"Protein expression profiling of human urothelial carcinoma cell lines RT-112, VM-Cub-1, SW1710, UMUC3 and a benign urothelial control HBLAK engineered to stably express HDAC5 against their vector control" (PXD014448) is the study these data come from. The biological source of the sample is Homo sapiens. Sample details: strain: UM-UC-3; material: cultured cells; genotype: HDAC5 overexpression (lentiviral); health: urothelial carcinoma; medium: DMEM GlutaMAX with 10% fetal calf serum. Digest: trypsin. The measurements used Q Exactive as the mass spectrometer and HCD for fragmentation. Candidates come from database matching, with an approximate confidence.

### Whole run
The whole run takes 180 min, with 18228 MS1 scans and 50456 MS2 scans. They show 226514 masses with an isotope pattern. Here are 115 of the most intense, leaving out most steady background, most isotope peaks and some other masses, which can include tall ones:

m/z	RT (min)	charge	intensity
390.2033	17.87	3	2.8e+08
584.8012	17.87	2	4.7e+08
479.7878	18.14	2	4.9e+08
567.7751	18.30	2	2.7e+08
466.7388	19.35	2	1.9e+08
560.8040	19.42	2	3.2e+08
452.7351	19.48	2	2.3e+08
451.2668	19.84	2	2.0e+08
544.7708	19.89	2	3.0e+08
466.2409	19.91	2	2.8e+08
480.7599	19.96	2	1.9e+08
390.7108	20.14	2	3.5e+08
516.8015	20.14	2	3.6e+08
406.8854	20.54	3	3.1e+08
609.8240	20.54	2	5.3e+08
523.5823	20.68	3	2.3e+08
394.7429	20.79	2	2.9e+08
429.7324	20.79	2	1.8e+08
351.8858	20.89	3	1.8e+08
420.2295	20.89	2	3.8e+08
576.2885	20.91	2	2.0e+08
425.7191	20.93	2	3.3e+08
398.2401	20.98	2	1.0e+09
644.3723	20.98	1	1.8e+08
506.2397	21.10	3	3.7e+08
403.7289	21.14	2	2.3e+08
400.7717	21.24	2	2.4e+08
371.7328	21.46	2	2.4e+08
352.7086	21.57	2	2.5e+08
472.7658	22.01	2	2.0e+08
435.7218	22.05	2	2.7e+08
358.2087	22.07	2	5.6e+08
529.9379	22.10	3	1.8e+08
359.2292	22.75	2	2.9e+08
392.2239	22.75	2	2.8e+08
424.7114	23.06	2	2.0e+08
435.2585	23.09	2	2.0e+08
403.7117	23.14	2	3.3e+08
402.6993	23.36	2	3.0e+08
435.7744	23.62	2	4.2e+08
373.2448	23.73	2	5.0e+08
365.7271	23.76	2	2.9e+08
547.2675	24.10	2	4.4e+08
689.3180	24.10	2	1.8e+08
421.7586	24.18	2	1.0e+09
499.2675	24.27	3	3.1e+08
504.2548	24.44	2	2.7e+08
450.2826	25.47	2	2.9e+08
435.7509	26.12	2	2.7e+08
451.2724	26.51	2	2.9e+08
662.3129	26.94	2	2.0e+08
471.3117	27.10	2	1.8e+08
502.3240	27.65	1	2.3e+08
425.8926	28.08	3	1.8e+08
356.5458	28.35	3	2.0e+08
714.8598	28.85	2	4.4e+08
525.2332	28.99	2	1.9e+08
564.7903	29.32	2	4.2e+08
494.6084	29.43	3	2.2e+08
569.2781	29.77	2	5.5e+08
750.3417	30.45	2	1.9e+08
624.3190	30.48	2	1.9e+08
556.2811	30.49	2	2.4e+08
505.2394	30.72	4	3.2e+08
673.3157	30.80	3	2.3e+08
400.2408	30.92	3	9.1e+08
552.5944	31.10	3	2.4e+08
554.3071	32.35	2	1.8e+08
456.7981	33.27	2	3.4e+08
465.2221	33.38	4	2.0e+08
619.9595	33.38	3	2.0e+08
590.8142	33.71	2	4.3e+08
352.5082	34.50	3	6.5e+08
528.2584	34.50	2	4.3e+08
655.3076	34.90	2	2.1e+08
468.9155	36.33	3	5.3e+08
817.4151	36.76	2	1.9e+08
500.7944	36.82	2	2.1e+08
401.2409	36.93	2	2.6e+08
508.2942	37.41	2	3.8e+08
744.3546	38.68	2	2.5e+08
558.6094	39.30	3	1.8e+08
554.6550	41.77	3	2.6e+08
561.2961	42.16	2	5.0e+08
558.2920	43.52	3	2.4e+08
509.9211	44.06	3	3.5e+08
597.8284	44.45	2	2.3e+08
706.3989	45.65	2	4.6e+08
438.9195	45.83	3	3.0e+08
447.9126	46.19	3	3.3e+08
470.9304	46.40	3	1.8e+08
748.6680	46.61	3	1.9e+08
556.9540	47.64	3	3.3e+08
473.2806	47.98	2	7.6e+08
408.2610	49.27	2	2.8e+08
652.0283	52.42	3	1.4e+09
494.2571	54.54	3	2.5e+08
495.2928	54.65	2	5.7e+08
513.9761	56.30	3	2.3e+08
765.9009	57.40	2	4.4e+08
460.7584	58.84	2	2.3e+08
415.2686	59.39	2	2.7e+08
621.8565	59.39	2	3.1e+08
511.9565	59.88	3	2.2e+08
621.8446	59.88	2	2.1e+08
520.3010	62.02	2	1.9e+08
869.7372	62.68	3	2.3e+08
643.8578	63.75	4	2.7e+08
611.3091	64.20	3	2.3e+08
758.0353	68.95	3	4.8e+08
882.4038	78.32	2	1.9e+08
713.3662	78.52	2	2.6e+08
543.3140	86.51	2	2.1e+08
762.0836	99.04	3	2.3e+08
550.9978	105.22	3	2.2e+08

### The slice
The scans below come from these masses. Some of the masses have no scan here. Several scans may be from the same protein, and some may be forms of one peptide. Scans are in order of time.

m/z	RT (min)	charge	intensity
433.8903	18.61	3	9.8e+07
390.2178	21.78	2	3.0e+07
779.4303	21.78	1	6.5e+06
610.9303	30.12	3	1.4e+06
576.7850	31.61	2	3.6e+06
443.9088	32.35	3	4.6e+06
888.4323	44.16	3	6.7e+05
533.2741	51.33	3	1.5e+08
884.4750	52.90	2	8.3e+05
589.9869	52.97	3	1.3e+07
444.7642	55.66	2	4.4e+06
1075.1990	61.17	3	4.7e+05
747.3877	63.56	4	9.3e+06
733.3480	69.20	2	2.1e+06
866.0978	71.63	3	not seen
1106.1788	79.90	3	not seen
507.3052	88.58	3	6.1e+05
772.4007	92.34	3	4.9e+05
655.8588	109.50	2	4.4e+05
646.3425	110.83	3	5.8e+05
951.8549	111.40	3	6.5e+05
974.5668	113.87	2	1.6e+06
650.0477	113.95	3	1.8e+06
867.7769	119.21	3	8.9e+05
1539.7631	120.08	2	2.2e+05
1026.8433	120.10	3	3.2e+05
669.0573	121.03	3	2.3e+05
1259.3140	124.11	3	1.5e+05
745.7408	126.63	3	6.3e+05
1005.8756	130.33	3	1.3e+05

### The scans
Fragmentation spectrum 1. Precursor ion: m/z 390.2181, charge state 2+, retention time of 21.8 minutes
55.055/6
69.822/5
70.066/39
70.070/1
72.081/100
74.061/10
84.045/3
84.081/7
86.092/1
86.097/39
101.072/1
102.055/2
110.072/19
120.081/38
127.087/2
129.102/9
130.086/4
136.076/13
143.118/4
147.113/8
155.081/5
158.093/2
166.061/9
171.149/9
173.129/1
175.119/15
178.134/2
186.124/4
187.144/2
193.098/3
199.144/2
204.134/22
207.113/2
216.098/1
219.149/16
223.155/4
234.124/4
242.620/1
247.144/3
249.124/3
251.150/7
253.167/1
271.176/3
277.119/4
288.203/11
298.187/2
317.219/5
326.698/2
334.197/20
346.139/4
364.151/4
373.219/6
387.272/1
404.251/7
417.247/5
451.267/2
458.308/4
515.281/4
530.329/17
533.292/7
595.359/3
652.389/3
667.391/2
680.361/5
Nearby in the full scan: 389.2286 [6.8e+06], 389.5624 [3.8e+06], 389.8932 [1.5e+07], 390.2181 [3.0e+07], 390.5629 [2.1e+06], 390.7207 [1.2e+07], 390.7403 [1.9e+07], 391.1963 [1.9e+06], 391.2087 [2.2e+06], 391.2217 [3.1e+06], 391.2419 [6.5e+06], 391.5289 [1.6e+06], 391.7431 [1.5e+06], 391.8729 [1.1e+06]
Ion assignments: y1 +K at 147.113 | y2 +G at 204.134 | y3 +I at 317.219 | y4 +S at 404.251 | y5 +E at 533.292 | y6 +F at 680.361 | b2 +VF at 247.144 | y1-H2O at 129.102 | y1-NH3 at 130.086 | y2-H2O at 186.124 | y5-H2O at 515.281 | a2 at 219.149 | int. FE-CO at 249.124 | int. FE at 277.119 | int. FES-H2O at 346.139 | int. FES at 364.151 | Imm-V at 72.081 | Imm-E-H2O at 84.045 | Imm-K-NH3 at 84.081 | Imm-L/I at 86.097 | Imm-E at 102.055 | Imm-F at 120.081
Proposed peptides:
#1 VFESIGK (prob. 99%)
Source protein: Prohibitin 1 (PHB1, P35232)

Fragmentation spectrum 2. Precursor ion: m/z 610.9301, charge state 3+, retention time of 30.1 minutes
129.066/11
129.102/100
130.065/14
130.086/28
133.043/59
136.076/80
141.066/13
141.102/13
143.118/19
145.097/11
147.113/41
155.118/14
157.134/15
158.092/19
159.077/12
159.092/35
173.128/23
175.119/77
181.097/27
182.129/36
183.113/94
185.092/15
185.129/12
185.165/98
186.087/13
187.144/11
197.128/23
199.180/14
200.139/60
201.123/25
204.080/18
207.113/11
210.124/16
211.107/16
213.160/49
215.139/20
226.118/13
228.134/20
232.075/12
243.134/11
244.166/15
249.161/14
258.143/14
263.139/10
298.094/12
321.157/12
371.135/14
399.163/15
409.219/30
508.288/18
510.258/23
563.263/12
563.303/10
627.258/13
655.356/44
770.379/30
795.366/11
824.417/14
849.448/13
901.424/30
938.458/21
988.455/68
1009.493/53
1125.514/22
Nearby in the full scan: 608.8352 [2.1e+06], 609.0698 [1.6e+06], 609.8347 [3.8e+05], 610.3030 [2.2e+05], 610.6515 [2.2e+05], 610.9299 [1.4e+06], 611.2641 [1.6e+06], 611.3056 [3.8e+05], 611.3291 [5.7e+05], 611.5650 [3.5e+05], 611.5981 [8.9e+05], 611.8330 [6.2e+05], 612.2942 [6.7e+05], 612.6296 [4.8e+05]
Ion assignments: y1 +R at 175.119 | y3 +AY at 409.219 | y4 +V at 508.288 | y5 +F at 655.356 | y6 +D at 770.379 | y7 +M at 901.424 | y8 +S at 988.455 | y9 +H at 1125.514 | y9^2+ at 563.263 | b2 +QV at 228.134 | y1-NH3 at 158.092 | y2-NH3 at 321.157 | b2-H2O at 210.124 | b2-NH3 at 211.107 | b3-NH3 at 371.135 | a2 at 200.139 | Imm-C(cam) at 133.043 | Imm-Y at 136.076
Proposed peptides:
#1 QVC[Carbamidomethyl]ASC[Carbamidomethyl]HSMDFVAYR (prob. 99%)
Source protein: Cytochrome c1, heme protein, mitochondrial (CYC1, P08574)
Probable second peptide in the scan: VLANNSLSFEK (2+), giving y1 at 147.113 | b2 at 213.160 | y4 at 510.258 | y7 at 824.417 | y8 at 938.458 | y9 at 1009.493

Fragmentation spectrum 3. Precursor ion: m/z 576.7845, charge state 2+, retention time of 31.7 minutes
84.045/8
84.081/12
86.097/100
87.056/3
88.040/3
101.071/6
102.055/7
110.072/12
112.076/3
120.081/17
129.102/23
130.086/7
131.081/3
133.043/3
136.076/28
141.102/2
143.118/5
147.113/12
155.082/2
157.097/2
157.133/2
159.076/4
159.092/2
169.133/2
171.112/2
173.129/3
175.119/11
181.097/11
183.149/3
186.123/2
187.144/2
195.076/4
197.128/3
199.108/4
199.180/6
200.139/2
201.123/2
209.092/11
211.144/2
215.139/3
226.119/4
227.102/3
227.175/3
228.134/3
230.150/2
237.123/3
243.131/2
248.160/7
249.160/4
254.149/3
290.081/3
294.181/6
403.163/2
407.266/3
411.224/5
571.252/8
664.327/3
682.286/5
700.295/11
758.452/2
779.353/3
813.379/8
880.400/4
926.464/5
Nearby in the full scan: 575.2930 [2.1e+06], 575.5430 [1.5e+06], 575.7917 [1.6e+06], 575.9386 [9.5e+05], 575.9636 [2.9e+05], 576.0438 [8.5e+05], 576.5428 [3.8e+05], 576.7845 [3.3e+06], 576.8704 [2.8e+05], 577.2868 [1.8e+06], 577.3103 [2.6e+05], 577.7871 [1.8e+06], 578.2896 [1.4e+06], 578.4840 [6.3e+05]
Ion assignments: y1 +K at 147.113 | y2 +T at 248.160 | y3 +Y at 411.224 | y4 +C[Carbamidomethyl] at 571.252 | y5 +E at 700.295 | y6 +L at 813.379 | y7 +L at 926.464 | b2 +EP at 227.102 | y1-H2O at 129.102 | y1-NH3 at 130.086 | y2-H2O at 230.150 | y5-H2O at 682.286 | b2-H2O at 209.092 | a1 at 102.055 | a2 at 199.108 | int. PL-CO at 183.149 | int. LL-CO at 199.180 | int. PL at 211.144 | int. LE-CO at 215.139 | int. LL at 227.175 | int. LE at 243.131 | int. EC[Carbamidomethyl] at 290.081 | int. LEC[Carbamidomethyl] at 403.163 | Imm-E-H2O at 84.045 | Imm-K-NH3 at 84.081 | Imm-L/I at 86.097 | Imm-C(cam) at 133.043 | Imm-Y at 136.076
Proposed peptides:
#1 EPLLEC[Carbamidomethyl]YTK (prob. 99%)
Source protein: tRNA (adenine(58)-N(1))-methyltransferase non-catalytic subunit TRM6 (TRMT6, Q9UJA5)

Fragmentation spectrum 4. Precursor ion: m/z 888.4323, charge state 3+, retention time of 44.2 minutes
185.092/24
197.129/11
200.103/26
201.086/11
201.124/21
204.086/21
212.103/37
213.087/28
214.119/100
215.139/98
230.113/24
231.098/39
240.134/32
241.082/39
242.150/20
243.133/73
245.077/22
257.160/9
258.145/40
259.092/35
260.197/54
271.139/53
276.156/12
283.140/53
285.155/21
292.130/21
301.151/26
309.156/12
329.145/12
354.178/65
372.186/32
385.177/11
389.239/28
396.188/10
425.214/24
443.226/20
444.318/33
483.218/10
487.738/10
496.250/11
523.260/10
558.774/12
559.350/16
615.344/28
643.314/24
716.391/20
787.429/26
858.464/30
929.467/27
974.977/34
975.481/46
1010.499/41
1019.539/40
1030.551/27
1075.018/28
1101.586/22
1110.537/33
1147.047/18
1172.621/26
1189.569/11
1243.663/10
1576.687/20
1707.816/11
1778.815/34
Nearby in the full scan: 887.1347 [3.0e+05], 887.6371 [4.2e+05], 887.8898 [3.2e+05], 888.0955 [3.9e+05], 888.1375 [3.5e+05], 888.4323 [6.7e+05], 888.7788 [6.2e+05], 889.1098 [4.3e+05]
Ion assignments: y8^2+ at 496.250 | y18^2+ at 1075.018 | y20^2+ +GS at 1147.047 | b3 +GAL at 242.150 | y8-NH3^2+ at 487.738
Proposed peptides:
#1 GALQ[Deamidated]GSAWQVSSEDVRWDTFPLGR (prob. 30%)
#2 GALQGSAWQVSSEDVRWDTFPLGR as its M+1 isotope (prob. 20%)
A deamidated peptide is hard to tell from a heavier isotope of the unmodified one.
Source protein: Ribosomal biogenesis protein LAS1L (LAS1L, Q9Y4W2), if the peptide is right

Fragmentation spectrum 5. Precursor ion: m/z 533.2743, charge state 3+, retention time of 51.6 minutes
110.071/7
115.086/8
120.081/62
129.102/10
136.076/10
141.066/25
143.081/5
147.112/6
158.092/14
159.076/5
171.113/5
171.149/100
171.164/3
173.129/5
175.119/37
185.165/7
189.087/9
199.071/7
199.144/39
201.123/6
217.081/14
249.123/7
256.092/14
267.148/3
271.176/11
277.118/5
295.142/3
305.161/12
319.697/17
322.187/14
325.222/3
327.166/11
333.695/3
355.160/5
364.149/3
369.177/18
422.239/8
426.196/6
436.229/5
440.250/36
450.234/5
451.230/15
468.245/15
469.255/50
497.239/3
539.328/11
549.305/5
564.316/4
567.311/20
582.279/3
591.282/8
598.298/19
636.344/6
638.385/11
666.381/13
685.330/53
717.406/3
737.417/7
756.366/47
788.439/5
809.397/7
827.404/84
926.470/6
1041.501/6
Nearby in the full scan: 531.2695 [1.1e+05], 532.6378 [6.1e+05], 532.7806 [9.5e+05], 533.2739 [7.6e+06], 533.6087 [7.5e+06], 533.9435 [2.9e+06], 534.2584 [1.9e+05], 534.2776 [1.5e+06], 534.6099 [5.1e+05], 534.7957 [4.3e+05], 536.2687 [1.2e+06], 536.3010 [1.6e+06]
Ion assignments: none made
Proposed peptides: no reliable match

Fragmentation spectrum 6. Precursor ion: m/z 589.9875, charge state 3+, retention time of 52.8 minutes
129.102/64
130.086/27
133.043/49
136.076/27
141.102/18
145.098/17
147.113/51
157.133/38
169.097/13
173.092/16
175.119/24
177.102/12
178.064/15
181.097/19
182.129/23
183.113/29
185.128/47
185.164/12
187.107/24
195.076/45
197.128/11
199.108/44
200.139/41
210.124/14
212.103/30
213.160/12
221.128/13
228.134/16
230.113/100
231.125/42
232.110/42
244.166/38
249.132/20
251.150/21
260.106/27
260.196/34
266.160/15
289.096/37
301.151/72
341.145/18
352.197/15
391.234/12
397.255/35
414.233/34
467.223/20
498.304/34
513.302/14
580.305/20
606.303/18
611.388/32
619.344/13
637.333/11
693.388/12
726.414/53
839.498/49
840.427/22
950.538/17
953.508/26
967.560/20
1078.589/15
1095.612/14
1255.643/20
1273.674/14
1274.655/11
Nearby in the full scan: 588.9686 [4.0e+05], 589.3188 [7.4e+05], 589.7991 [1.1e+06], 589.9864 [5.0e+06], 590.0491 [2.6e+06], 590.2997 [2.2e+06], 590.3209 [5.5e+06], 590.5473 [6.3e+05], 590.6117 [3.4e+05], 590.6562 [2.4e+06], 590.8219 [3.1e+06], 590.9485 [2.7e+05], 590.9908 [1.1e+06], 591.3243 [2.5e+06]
Ion assignments: y1 +K at 147.113 | y2 +L at 260.196 | y3 +H at 397.255 | y4 +T at 498.304 | y5 +L at 611.388 | y6 +D at 726.414 | y7 +L at 839.498 | y8 +Q at 967.560 | y9 +Q at 1095.612 | y10 +C[Carbamidomethyl] at 1255.643 | b2 +TQ at 230.113 | b3 +A at 301.151 | b4 +I at 414.233 | b5 +V at 513.302 | y1-H2O at 129.102 | y1-NH3 at 130.086 | y8-NH3 at 950.538 | y9-NH3 at 1078.589 | b2-H2O at 212.103 | int. LTH at 352.197 | int. DLTH at 467.223 | Imm-C(cam) at 133.043
Proposed peptides:
#1 TQAIVC[Carbamidomethyl]QQLDLTHLK (prob. 99%)
Source protein: ATP-binding cassette sub-family E member 1 (ABCE1, P61221)

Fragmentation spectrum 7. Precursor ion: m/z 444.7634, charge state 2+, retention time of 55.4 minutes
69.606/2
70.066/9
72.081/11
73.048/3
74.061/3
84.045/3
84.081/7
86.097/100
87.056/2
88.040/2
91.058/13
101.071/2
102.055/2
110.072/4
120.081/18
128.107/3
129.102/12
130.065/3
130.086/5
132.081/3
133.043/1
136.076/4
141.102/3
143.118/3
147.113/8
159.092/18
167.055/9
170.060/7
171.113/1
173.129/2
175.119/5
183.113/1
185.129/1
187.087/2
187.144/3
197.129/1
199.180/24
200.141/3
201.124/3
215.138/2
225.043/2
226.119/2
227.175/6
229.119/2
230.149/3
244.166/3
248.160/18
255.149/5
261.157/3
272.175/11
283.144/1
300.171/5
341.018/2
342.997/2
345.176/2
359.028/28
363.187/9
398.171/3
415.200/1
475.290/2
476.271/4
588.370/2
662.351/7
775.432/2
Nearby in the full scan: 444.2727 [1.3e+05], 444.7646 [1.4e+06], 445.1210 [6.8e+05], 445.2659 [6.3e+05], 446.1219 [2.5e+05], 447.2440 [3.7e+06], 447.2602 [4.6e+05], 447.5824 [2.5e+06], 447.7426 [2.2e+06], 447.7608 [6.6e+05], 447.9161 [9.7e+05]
Ion assignments: y1 +K at 147.113 | y2 +T at 248.160 | y3 +D at 363.187 | y4 +I at 476.271 | y5 +W at 662.351 | y6 +L at 775.432 | b2 +LL at 227.175 | y1-H2O at 129.102 | y1-NH3 at 130.086 | y2-H2O at 230.149 | y3-H2O at 345.176 | a2 at 199.180 | int. ID-CO at 201.124 | int. ID at 229.119 | int. LW-CO at 272.175 | int. LW at 300.171 | int. WID at 415.200 | Imm-T at 74.061 | Imm-K-NH3 at 84.081 | Imm-L/I at 86.097 | Imm-D at 88.040 | Imm-W at 159.092
Proposed peptides:
#1 LLWIDTK (prob. 99%)
Source protein: Mitochondrial proton/calcium exchanger protein (LETM1, O95202)

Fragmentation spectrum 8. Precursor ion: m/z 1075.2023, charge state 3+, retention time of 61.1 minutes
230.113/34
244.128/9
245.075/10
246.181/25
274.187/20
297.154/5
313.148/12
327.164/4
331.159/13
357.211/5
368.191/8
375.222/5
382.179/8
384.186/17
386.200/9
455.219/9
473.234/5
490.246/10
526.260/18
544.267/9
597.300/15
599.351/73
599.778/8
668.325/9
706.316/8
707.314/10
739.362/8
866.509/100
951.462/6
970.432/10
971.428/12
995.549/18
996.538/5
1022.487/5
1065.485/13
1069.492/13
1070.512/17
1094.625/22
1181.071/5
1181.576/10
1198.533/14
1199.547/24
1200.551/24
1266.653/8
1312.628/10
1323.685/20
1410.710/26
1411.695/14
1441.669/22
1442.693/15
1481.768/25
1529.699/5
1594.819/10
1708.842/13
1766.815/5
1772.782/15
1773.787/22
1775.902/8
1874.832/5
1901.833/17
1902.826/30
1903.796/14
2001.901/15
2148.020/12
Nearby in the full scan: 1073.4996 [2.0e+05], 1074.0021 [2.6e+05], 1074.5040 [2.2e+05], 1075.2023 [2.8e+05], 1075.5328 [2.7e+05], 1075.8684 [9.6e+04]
Ion assignments: none made
Proposed peptides: unknown

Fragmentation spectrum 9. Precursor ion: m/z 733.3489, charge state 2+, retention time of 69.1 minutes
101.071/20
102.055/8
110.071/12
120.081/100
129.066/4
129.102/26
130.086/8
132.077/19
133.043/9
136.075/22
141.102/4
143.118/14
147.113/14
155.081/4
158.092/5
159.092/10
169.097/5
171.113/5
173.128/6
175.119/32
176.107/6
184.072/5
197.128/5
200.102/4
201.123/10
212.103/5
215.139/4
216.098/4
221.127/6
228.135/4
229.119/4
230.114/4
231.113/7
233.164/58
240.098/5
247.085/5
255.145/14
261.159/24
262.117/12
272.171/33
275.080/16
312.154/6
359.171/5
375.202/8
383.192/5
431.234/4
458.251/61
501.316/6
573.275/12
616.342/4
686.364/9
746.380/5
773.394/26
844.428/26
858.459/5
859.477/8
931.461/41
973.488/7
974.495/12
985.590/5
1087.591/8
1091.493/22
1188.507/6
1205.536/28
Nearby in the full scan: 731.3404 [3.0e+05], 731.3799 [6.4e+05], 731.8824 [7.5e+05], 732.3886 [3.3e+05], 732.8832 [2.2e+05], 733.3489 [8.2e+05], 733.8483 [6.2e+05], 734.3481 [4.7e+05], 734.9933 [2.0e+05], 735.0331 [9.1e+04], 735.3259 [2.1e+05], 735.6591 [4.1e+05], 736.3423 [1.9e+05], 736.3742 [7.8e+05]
Ion assignments: y1 +R at 175.119 | y2 +P at 272.171 | y3 +W at 458.251 | y4 +D at 573.275 | y5 +L at 686.364 | y6 +S at 773.394 | y7 +A at 844.428 | y8 +S at 931.461 | y9 +C[Carbamidomethyl] at 1091.493 | y10 +N at 1205.536 | b2 +LF at 261.159 | b3 +N at 375.202 | y1-NH3 at 158.092 | y2-NH3 at 255.145 | y10-NH3 at 1188.507 | a2 at 233.164 | int. SL-CO at 173.128 | int. SL at 201.123 | int. LD at 229.119 | int. NC[Carbamidomethyl]-CO at 247.085 | int. FN at 262.117 | int. NC[Carbamidomethyl] at 275.080 | Imm-F at 120.081 | Imm-C(cam) at 133.043 | Imm-W at 159.092
Proposed peptides:
#1 LFNC[Carbamidomethyl]SASLDWPR (prob. 99%)
Source protein: Ribosomal biogenesis protein LAS1L (LAS1L, Q9Y4W2)

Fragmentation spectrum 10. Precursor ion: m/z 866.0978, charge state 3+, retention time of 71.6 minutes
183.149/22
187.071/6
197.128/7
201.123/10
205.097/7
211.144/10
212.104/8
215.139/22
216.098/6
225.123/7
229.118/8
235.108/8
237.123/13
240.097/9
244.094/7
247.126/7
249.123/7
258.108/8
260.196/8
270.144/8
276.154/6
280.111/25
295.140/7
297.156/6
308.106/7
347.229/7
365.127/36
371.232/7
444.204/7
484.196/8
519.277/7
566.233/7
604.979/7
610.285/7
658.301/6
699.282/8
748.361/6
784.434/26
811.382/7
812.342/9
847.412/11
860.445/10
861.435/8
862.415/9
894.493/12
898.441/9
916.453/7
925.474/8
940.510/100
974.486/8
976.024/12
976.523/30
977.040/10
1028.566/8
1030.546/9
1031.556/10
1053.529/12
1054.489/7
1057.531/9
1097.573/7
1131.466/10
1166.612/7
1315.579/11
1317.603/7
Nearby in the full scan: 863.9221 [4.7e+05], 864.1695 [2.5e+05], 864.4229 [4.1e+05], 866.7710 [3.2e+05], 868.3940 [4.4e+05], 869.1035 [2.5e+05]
Ion assignments: y2 +EK at 276.154 | y4 +KD at 519.277 | y6 +YE at 811.382 | y8 +EI at 1053.529 | y9 +L at 1166.612 | b9 at 1131.466 | b9^2+ at 566.233 | b11 +IA at 1315.579 | b11^2+ at 658.301
Proposed peptides:
#1 IYC[Carbamidomethyl]QNHDEAIALLEIYEKDEK as its M+2 isotope (prob. 60%)
Source protein: Dynamin-binding protein (DNMBP, Q6XZF7), if the peptide is right

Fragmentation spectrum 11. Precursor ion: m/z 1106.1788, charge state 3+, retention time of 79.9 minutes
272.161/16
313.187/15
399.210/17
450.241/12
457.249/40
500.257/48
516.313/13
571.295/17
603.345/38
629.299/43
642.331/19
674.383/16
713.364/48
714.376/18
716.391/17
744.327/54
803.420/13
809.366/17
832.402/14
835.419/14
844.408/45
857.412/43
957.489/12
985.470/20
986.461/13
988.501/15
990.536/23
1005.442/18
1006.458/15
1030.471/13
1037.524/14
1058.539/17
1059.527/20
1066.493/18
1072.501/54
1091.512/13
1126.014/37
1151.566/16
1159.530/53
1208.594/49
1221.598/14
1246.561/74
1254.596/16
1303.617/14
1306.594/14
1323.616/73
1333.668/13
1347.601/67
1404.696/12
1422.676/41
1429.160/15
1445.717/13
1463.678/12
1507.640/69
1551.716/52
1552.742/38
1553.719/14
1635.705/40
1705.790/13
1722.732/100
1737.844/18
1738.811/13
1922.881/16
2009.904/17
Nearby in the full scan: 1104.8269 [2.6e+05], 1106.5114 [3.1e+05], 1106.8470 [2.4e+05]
Ion assignments: y3 +SHR at 399.210 | y4 +T at 500.257 | y5 +E at 629.299 | y6 +D at 744.327 | y7 +L at 857.412 | y8 +Q at 985.470 | y9 +S at 1072.501 | y10 +S at 1159.530 | y11 +S at 1246.561 | y12 +T at 1347.601 | y13 +C[Carbamidomethyl] at 1507.640 | y14 +Q at 1635.705 | y15 +S at 1722.732 | y18 +SSI at 2009.904 | y18^2+ at 1005.442 | y21^2+ +AGL at 1126.014 | y24^2+ +SGI at 1254.596 | y27^2+ +SFD at 1429.160 | b3 +IGT at 272.161 | b8 at 809.366 | b11 +SGI at 1066.493
Proposed peptides:
#1 IGTSTSFDSGIAGLSSISQC[Carbamidomethyl]TSSSQLDETSHR (prob. 99%)
Source protein: Kinesin-like protein KIF20A (KIF20A, O95235)

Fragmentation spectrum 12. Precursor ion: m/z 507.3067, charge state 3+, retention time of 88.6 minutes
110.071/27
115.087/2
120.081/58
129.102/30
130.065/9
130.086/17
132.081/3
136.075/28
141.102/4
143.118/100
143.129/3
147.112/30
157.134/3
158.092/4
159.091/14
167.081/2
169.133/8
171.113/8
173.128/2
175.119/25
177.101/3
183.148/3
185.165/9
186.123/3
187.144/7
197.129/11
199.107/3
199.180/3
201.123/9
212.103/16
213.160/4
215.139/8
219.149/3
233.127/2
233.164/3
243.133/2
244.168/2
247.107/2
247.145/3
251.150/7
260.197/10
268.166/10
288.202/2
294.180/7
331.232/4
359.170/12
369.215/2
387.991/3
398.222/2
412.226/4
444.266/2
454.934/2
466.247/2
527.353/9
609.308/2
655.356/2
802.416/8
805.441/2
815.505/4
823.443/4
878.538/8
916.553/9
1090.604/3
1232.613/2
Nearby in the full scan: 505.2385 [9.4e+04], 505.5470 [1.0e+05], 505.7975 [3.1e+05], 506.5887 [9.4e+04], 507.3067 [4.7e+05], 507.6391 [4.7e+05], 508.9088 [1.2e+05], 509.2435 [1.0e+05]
Ion assignments: y1 +K at 147.112 | y2 +I at 260.197 | y3 +A at 331.232 | y5 +PV at 527.353 | y8 +HLT at 878.538 | b1 +[Carbamidomethyl]-I at 171.113 | b2 +P at 268.166 | b9 at 1090.604 | y1-H2O at 129.102 | y1-NH3 at 130.086 | a1 at 143.118 | int. PV-CO at 169.133 | int. LT-CO at 187.144 | int. PV at 197.129 | int. TP at 199.107 | int. PN at 212.103 | int. LT at 215.139 | int. LH at 251.150 | int. PNF at 359.170 | int. TPVA at 369.215 | Imm-H at 110.071 | Imm-F at 120.081
Proposed peptides:
#1 [Carbamidomethyl]-IPNFLHLTPVAIK (prob. 90%)
Source protein: Small ribosomal subunit protein mS35 (MRPS35, P82673)

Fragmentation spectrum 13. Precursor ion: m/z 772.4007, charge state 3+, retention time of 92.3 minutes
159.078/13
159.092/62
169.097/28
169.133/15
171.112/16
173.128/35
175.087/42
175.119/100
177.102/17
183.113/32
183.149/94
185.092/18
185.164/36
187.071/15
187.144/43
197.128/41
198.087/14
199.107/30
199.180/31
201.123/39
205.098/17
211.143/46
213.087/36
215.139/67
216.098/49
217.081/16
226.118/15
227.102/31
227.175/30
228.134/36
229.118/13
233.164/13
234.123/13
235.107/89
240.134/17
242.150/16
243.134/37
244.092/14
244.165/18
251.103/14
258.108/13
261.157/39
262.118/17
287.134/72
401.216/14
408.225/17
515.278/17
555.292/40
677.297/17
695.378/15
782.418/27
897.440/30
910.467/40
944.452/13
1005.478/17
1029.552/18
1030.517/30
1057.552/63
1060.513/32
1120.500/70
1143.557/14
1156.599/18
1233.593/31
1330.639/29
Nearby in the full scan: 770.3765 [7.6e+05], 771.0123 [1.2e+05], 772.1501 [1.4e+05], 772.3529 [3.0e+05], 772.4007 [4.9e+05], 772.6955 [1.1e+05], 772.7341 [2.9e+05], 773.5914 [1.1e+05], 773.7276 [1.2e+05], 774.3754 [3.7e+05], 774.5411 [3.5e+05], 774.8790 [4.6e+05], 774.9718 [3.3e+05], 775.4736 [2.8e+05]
Ion assignments: y2 +NK at 261.157 | y3 +F at 408.225 | y4 +F at 555.292 | y7 +GAV at 782.418 | y8 +D at 897.440 | y9 +Y at 1060.513 | b2 +LP at 211.143 | b6 at 695.378 | b9 +GTG at 910.467 | b10 +F at 1057.552 | b11 +V at 1156.599 | a2 at 183.149 | a10 at 1029.552 | int. GTG-H2O at 198.087 | int. GTG at 216.098 | int. GAV at 228.134 | int. DGA at 244.092
Proposed peptides:
#1 LPNRVDGTGFVVYDGAVFFNK (prob. 99%)
Source protein: Adhesion G protein-coupled receptor L2 (ADGRL2, O95490)

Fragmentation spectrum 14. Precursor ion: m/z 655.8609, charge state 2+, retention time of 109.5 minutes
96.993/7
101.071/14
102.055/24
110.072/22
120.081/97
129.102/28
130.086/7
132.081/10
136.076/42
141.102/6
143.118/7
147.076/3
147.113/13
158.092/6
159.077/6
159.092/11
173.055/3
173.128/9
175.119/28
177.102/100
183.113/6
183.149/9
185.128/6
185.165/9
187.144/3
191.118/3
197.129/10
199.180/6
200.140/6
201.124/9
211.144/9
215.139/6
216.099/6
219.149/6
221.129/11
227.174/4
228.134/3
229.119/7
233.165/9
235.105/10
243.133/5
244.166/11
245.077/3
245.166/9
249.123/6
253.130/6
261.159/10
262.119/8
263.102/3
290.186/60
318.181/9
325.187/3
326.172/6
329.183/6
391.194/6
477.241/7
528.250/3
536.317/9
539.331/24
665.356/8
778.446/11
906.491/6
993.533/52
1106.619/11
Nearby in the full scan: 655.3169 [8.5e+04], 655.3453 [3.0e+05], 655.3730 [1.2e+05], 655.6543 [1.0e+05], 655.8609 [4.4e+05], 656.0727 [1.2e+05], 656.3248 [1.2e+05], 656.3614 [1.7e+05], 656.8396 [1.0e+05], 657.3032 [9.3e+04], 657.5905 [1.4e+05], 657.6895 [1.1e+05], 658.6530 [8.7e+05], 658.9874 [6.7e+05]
Ion assignments: y1 +R at 175.119 | y4 +ITF at 536.317 | y5 +E at 665.356 | y6 +L at 778.446 | y7 +Q at 906.491 | y8 +S at 993.533 | y9 +L at 1106.619 | b2 +[Carbamidomethyl]-FL at 318.181 | y1-NH3 at 158.092 | a1 at 177.102 | a2 at 290.186 | int. LS-CO at 173.128 | int. LS-H2O at 183.113 | int. IT-CO at 187.144 | int. IT-H2O at 197.129 | int. LS at 201.124 | int. IT at 215.139 | int. SQ at 216.099 | int. TF-CO at 221.129 | int. LE at 243.133 | int. TF at 249.123 | int. LSQ at 329.183 | Imm-Q at 101.071 | Imm-E at 102.055 | Imm-F at 120.081
Proposed peptides:
#1 [Carbamidomethyl]-FLSQLEITFR (prob. 85%)
Source protein: ATP-binding cassette sub-family E member 1 (ABCE1, P61221)

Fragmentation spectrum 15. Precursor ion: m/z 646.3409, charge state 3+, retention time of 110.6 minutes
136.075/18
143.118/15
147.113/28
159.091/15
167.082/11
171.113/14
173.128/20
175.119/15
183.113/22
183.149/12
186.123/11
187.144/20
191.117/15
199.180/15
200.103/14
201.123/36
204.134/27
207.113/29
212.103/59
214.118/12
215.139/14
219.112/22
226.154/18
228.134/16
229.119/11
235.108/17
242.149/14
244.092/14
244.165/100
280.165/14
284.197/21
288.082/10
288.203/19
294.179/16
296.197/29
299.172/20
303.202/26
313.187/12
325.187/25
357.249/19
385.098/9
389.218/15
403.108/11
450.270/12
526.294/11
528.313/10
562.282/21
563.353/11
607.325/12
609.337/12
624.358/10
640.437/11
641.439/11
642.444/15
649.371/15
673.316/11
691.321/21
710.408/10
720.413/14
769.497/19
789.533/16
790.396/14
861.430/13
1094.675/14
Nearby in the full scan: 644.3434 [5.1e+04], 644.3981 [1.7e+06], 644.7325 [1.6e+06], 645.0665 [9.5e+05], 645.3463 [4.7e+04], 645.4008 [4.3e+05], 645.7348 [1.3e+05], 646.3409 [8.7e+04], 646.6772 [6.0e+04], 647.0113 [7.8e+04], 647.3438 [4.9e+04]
Ion assignments: y1 +K at 147.113 | y2 +G at 204.134 | y3 +V at 303.202 | y6 +SGD at 562.282 | y7 +E at 691.321 | y8 +V at 790.396 | y9 +A at 861.430 | b2 +FA at 219.112 | b4 +LG at 389.218 | b6 +IF at 649.371 | b7 +A at 720.413 | y2-H2O at 186.123 | y7-H2O at 673.316 | a2 at 191.117 | int. ALG at 242.149 | int. LGI at 284.197 | int. AIN at 299.172
Proposed peptides:
#1 FALGIFAINEAVESGDVGK (prob. 99%)
Source protein: Ras GTPase-activating-like protein IQGAP1 (IQGAP1, P46940)

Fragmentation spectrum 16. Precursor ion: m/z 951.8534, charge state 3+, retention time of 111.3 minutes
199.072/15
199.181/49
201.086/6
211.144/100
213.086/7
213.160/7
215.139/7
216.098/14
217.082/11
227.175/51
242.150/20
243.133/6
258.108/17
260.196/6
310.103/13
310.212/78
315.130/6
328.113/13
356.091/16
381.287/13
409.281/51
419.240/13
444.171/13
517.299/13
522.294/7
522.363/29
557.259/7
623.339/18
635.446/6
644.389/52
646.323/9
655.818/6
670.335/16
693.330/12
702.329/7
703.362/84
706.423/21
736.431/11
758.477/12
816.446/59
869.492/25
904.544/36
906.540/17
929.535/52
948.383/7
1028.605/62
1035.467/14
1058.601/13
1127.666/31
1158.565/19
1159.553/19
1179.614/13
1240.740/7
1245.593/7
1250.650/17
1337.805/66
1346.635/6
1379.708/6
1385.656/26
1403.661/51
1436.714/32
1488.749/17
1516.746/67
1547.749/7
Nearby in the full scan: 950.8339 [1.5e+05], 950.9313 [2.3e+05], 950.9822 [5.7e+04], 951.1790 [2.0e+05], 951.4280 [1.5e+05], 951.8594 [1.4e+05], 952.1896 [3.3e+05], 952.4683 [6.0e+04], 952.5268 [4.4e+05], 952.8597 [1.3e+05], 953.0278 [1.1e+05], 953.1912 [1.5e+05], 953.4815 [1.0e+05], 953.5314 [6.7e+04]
Ion assignments: y2 +LK at 260.196 | y4 +QE at 517.299 | y6 +GE at 703.362 | y7 +I at 816.446 | y8 +I at 929.535 | y9 +V at 1028.605 | y10 +V at 1127.666 | y11 +L at 1240.740 | y12 +P at 1337.805 | b2 +LL at 227.175 | b6 at 706.423 | b7 +Y at 869.492 | b9 +C[Carbamidomethyl]E at 1158.565 | b10 +S at 1245.593 | b11 +T at 1346.635 | b12 +G at 1403.661 | b12^2+ at 702.329 | b13 +I at 1516.746 | b3-H2O at 310.212 | b12-H2O at 1385.656 | b12-H2O^2+ at 693.330 | a2 at 199.181 | a13 at 1488.749 | int. ES-H2O at 199.072 | int. IP at 211.144 | int. LV at 213.160 | int. LT at 215.139 | int. ES at 217.082 | int. QL at 242.150 | int. EL at 243.133 | int. EQ at 258.108 | int. GEQ at 315.130 | int. PLVV at 409.281 | int. GEQE at 444.171 | int. PLVVI at 522.363 | int. PLVVII at 635.446
Proposed peptides:
#1 LLTQLHYC[Carbamidomethyl]ESTGIPLVVIIGEQELK (prob. 99%)
Source protein: Histidine--tRNA ligase, mitochondrial (HARS2, P49590)

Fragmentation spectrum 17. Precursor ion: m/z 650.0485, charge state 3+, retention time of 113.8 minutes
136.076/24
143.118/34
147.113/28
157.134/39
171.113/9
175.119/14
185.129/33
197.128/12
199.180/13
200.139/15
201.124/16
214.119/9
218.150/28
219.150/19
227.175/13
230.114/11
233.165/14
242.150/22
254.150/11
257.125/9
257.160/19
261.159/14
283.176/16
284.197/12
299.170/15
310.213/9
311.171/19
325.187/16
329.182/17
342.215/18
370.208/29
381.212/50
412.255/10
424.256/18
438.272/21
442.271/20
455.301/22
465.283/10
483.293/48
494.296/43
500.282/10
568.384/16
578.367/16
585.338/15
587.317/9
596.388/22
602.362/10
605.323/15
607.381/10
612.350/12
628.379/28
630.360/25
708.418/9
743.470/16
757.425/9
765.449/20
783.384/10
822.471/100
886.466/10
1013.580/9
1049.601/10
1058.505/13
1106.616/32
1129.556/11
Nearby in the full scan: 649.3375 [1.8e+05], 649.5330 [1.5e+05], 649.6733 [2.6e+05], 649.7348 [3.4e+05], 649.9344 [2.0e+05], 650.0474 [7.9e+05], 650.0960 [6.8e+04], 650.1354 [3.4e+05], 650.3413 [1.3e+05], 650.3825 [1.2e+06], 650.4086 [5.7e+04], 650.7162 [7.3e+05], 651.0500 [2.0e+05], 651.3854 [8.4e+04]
Ion assignments: y1 +K at 147.113 | y2 +A at 218.150 | y3 +Y at 381.212 | y4 +L at 494.296 | y5 +I at 607.381 | y7 +GT at 765.449 | y8 +G at 822.471 | y11 +GGI at 1049.601 | y12 +G at 1106.616 | y20^3+ at 612.350 | b2 +IA at 185.129 | b3 +G at 242.150 | b5 +AG at 370.208 | b6 +L at 483.293 | b12 at 1013.580 | y2-H2O at 200.139 | y2-NH3 at 201.124 | b6-H2O at 465.283 | b7-H2O at 578.367 | a2 at 157.134 | a5 at 342.215 | a6 at 455.301 | int. GL-CO at 143.118 | int. GL at 171.113 | int. LL-CO at 199.180 | int. VGG at 214.119 | int. LL at 227.175 | int. LF-CO at 233.165 | int. AGAG at 257.125 | int. LF at 261.159 | int. GLL at 284.197 | int. GAGL at 299.170 | int. IGGT at 329.182 | Imm-Y at 136.076
Proposed peptides:
#1 IAGAGLLFVGGGIGGTILYAK (prob. 99%)
Source protein: MICOS complex subunit MIC60 (IMMT, Q16891)

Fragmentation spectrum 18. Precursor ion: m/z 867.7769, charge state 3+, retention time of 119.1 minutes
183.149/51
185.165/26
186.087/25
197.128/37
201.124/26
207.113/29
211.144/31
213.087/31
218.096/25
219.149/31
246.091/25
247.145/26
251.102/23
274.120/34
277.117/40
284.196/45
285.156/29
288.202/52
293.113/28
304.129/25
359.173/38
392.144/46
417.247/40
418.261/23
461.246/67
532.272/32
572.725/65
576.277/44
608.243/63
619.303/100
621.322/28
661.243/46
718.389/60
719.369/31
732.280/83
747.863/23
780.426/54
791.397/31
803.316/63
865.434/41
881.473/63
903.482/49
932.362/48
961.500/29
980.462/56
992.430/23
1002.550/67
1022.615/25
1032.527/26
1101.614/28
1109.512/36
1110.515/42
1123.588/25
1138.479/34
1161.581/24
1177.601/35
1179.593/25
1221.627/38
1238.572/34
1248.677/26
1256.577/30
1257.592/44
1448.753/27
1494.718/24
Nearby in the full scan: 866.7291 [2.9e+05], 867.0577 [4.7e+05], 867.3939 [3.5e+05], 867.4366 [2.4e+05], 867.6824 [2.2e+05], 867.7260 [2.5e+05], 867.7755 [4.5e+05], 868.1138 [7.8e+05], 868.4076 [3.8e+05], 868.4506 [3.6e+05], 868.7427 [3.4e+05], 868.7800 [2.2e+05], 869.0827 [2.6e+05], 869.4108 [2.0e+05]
Ion assignments: y4 at 418.261 | y7 +SQF at 780.426 | y8 +T at 881.473 | y10 +EL at 1123.588 | b3 +GII at 284.196 | y4-NH3^2+ at 201.124
Proposed peptides:
#1 GIIYGTDGQEAPIYELTSQFTGLK (prob. 60%)
Source protein: Caspase-8 (CASP8, Q14790), if the peptide is right

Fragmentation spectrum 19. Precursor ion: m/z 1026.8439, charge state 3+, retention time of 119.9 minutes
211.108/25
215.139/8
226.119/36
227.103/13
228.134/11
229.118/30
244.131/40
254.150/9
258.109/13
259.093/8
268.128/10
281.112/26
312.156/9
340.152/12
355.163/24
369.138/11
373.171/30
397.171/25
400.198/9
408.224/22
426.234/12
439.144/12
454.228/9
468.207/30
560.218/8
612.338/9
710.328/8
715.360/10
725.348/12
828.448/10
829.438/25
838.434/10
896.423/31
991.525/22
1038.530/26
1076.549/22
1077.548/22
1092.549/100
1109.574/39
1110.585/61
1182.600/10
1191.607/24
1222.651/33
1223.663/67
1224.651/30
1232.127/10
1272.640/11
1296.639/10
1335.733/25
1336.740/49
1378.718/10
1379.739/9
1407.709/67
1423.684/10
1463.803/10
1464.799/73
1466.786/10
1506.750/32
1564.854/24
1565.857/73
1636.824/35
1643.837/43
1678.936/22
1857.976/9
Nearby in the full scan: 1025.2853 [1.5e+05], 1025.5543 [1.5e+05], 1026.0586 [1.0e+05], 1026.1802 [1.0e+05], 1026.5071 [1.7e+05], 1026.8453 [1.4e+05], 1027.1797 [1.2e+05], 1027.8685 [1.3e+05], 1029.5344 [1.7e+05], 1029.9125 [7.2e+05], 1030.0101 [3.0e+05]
Ion assignments: y5 at 710.328 | y7 +SV at 896.423 | y9 +PV at 1092.549 | y10 +V at 1191.607 | y12 +SE at 1407.709 | y13 +V at 1506.750 | y14 +H at 1643.837 | y16 +TL at 1857.976 | b2 +EV at 229.118 | b2-H2O at 211.108 | b3-H2O at 340.152 | b4-H2O at 397.171 | b5-H2O at 468.207 | int. EGA at 258.109
Proposed peptides:
#1 EVEGAEVGWYVTLHVSEVPVSVVEC[Carbamidomethyl]FR as its M+2 isotope (prob. 90%)
Source protein: Pre-rRNA-processing protein TSR1 homolog (TSR1, Q2NL82)

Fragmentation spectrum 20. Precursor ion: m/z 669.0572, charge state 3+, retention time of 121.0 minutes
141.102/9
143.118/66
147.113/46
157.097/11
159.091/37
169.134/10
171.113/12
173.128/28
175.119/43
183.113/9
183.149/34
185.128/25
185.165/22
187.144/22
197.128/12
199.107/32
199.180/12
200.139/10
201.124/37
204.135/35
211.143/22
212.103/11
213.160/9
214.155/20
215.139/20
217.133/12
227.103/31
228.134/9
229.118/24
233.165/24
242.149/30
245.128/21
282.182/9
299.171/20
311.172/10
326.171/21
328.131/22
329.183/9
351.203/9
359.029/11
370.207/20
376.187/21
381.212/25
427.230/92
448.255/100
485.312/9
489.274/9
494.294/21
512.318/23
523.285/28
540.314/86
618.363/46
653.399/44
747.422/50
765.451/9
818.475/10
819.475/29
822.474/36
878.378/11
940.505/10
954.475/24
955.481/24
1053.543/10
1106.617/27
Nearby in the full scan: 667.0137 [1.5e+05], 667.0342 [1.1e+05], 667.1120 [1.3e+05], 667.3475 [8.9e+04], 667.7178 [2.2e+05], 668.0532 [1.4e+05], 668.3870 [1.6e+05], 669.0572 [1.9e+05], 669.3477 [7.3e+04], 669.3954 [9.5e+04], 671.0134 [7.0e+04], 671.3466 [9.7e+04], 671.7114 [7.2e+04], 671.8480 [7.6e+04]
Relative to scan 17, this peptide measures about 57.03 Da heavier. Shared peaks include that scan's y1, y3, y4, y7, y8 and y12. Shifted by that mass: that scan's b2 to 242.149, b3 to 299.171, b5 to 427.230, b6 to 540.314.
Ion assignments: y1 +K at 147.113 | y3 +YA at 381.212 | y4 +L at 494.294 | y7 +GTI at 765.451 | y8 +G at 822.474 | y12 at 1106.617 | y17^2+ at 818.475 | b1 +[Carbamidomethyl]-I at 171.113 | b2 +A at 242.149 | b3 +G at 299.171 | b4 +A at 370.207 | b5 +G at 427.230 | b6 +L at 540.314 | b7 +L at 653.399 | y2-H2O at 200.139 | y2-NH3 at 201.124 | a1 at 143.118 | a2 at 214.155 | a6 at 512.318 | int. GGI at 228.134 | int. IGGT at 329.183
Proposed peptides:
#1 [Carbamidomethyl]-IAGAGLLFVGGGIGGTILYAK (prob. 90%)
Source protein: MICOS complex subunit MIC60 (IMMT, Q16891)

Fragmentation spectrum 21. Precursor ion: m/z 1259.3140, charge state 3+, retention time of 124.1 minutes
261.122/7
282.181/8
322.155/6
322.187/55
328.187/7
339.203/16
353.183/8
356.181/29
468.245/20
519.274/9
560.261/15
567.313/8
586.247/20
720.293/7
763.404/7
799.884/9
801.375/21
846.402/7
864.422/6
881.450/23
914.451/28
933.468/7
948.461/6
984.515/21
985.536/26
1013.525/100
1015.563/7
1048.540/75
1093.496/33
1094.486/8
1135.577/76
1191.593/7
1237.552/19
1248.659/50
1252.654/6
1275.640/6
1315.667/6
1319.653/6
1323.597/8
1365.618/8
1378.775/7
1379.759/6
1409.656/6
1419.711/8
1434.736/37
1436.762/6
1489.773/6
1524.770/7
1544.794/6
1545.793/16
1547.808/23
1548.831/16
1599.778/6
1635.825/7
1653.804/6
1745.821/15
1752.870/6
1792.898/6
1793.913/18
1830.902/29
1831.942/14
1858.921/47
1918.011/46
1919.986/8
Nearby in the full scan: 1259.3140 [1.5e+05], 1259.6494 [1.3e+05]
Ion assignments: y2 +FR at 322.187 | y7 at 763.404 | y10 +PST at 1048.540 | y11 +S at 1135.577 | y12 +L at 1248.659 | y13 +W at 1434.736 | y14 +L at 1547.808 | y18 at 1918.011 | y29^2+ at 1545.793 | b7 at 801.375 | b8 +L at 914.451 | b9 +V at 1013.525 | b15^2+ at 799.884 | b16 +F at 1745.821 | b17 +L at 1858.921 | y9-H2O at 933.468 | b16-H2O^2+ at 864.422 | b34-NH3^2+ at 1792.898 | a9 at 985.536 | int. DLV at 328.187 | int. PSESNA at 586.247
Proposed peptides:
#1 TEAVREDLVPSESNAFLPSSVLWLSPSTALAADFR (prob. 90%)
Source protein: Sperm-associated antigen 5 (SPAG5, Q96R06)

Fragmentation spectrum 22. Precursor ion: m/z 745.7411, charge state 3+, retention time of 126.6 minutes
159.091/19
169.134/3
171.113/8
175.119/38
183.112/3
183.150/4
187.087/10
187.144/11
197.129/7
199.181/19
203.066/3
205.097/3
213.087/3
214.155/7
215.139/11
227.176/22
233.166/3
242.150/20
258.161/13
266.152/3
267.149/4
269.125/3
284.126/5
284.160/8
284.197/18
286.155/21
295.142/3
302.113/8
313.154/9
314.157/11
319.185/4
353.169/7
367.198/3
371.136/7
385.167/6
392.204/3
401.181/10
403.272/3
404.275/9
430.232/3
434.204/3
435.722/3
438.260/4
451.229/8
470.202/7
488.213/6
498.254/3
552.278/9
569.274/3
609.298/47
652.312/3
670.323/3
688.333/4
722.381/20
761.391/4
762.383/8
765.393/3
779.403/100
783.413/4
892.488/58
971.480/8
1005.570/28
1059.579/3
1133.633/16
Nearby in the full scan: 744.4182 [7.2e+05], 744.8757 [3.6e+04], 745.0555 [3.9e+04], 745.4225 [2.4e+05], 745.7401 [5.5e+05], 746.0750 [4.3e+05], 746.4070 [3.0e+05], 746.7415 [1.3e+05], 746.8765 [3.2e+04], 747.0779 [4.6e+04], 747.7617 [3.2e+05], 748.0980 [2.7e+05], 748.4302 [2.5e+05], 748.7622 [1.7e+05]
Ion assignments: y1 +R at 175.119 | y3 +FE at 451.229 | y4 +T at 552.278 | y5 +G at 609.298 | y6 +L at 722.381 | y7 +G at 779.403 | y8 +I at 892.488 | y9 +I at 1005.570 | y10 +Q at 1133.633 | b2 +VW at 286.155 | b3 +D at 401.181 | b4 +S at 488.213 | b6 +VT at 688.333 | y3-NH3 at 434.204 | y7-H2O at 761.391 | y7-NH3 at 762.383 | b4-H2O at 470.202 | b5-H2O at 569.274 | b6-H2O at 670.323 | b9-H2O at 971.480 | a2 at 258.161 | int. IG at 171.113 | int. TL-CO at 187.144 | int. TL-H2O at 197.129 | int. II-CO at 199.181 | int. DS at 203.066 | int. LQ-CO at 214.155 | int. TL at 215.139 | int. II at 227.176 | int. LQ at 242.150 | int. IIG at 284.197 | int. WD at 302.113 | int. STLQ at 430.232 | Imm-W at 159.091
Proposed peptides:
#1 VWDSVTLSTLQIIGLGTFER (prob. 99%)
Source protein: Echinoderm microtubule-associated protein-like 4 (EML4, Q9HC35)

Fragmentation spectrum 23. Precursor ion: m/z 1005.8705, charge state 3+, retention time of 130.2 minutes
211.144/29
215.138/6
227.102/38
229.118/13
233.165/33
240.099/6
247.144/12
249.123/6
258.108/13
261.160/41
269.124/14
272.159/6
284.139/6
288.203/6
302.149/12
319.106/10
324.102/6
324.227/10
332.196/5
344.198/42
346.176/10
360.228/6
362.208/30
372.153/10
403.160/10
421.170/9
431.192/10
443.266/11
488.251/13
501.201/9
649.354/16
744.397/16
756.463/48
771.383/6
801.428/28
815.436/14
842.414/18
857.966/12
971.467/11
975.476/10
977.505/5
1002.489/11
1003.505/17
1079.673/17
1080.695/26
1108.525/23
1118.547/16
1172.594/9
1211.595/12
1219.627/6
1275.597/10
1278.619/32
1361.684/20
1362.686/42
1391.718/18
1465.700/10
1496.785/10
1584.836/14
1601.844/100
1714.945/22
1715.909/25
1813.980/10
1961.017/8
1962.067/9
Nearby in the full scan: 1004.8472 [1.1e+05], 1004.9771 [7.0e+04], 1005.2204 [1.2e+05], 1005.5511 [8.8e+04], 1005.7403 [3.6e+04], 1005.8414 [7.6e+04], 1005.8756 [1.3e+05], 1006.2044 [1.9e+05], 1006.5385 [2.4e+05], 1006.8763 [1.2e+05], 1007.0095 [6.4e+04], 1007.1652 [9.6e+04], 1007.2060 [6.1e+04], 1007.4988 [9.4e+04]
Ion assignments: y6 at 771.383 | y7 +A at 842.414 | y8 +E at 971.467 | y9 +H at 1108.525 | y11 +GL at 1278.619 | y12 +L at 1391.718 | y14 +PL at 1601.844 | y14^2+ at 801.428 | y15 +L at 1714.945 | y15^2+ at 857.966 | y16 +V at 1813.980 | b2 +LF at 261.160 | b3 +T at 362.208 | y13-NH3^2+ at 744.397 | y14-NH3 at 1584.836 | b3-H2O at 344.198 | b4-H2O at 443.266 | a2 at 233.165 | int. LP at 211.144 | int. FV at 247.144 | int. FT at 249.123 | int. SAL at 272.159 | int. C[Carbamidomethyl]SA at 319.106 | int. YC[Carbamidomethyl] at 324.102 | int. LPL at 324.227 | int. ALF at 332.196 | int. LFV at 360.228
Proposed peptides:
#1 LFTVYC[Carbamidomethyl]SALFVLPLLGLHEAASFYQR (prob. 90%)
Source protein: Transmembrane protein 33 (TMEM33, P57088)

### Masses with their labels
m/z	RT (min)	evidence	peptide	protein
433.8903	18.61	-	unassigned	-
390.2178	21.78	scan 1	VFESIGK	PHB1
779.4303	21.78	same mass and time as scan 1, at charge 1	VFESIGK	PHB1
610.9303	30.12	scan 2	QVC[Carbamidomethyl]ASC[Carbamidomethyl]HSMDFVAYR	CYC1
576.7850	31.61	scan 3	EPLLEC[Carbamidomethyl]YTK	TRMT6
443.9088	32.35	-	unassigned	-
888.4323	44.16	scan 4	GALQ[Deamidated]GSAWQVSSEDVRWDTFPLGR (only a guess)	LAS1L, if the peptide is right
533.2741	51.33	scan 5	unassigned	-
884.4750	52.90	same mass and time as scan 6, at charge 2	TQAIVC[Carbamidomethyl]QQLDLTHLK	ABCE1
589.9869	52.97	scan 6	TQAIVC[Carbamidomethyl]QQLDLTHLK	ABCE1
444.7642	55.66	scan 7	LLWIDTK	LETM1
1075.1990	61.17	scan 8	unassigned	-
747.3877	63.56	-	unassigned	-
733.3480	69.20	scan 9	LFNC[Carbamidomethyl]SASLDWPR	LAS1L
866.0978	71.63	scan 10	IYC[Carbamidomethyl]QNHDEAIALLEIYEKDEK as its M+2 isotope (uncertain)	DNMBP, if the peptide is right
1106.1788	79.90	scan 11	IGTSTSFDSGIAGLSSISQC[Carbamidomethyl]TSSSQLDETSHR	KIF20A
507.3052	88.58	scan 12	[Carbamidomethyl]-IPNFLHLTPVAIK	MRPS35
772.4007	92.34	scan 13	LPNRVDGTGFVVYDGAVFFNK	ADGRL2
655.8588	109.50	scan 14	[Carbamidomethyl]-FLSQLEITFR	ABCE1
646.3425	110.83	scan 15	FALGIFAINEAVESGDVGK	IQGAP1
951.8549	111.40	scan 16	LLTQLHYC[Carbamidomethyl]ESTGIPLVVIIGEQELK	HARS2
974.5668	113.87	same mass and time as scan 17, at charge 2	IAGAGLLFVGGGIGGTILYAK	IMMT
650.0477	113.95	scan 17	IAGAGLLFVGGGIGGTILYAK	IMMT
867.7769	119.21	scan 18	GIIYGTDGQEAPIYELTSQFTGLK (uncertain)	CASP8, if the peptide is right
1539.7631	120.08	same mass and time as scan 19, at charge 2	EVEGAEVGWYVTLHVSEVPVSVVEC[Carbamidomethyl]FR as its M+2 isotope	TSR1
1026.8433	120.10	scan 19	EVEGAEVGWYVTLHVSEVPVSVVEC[Carbamidomethyl]FR as its M+2 isotope	TSR1
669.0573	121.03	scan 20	[Carbamidomethyl]-IAGAGLLFVGGGIGGTILYAK	IMMT
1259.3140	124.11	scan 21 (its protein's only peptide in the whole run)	TEAVREDLVPSESNAFLPSSVLWLSPSTALAADFR	SPAG5 (rests on one peptide)
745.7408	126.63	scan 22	VWDSVTLSTLQIIGLGTFER	EML4
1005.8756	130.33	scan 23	LFTVYC[Carbamidomethyl]SALFVLPLLGLHEAASFYQR	TMEM33

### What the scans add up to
- Scans 6 and 14: 2 peptides of ATP-binding cassette sub-family E member 1 (ABCE1, P61221). These scans cover residues 196-210 and 558-567 of its 599 residues.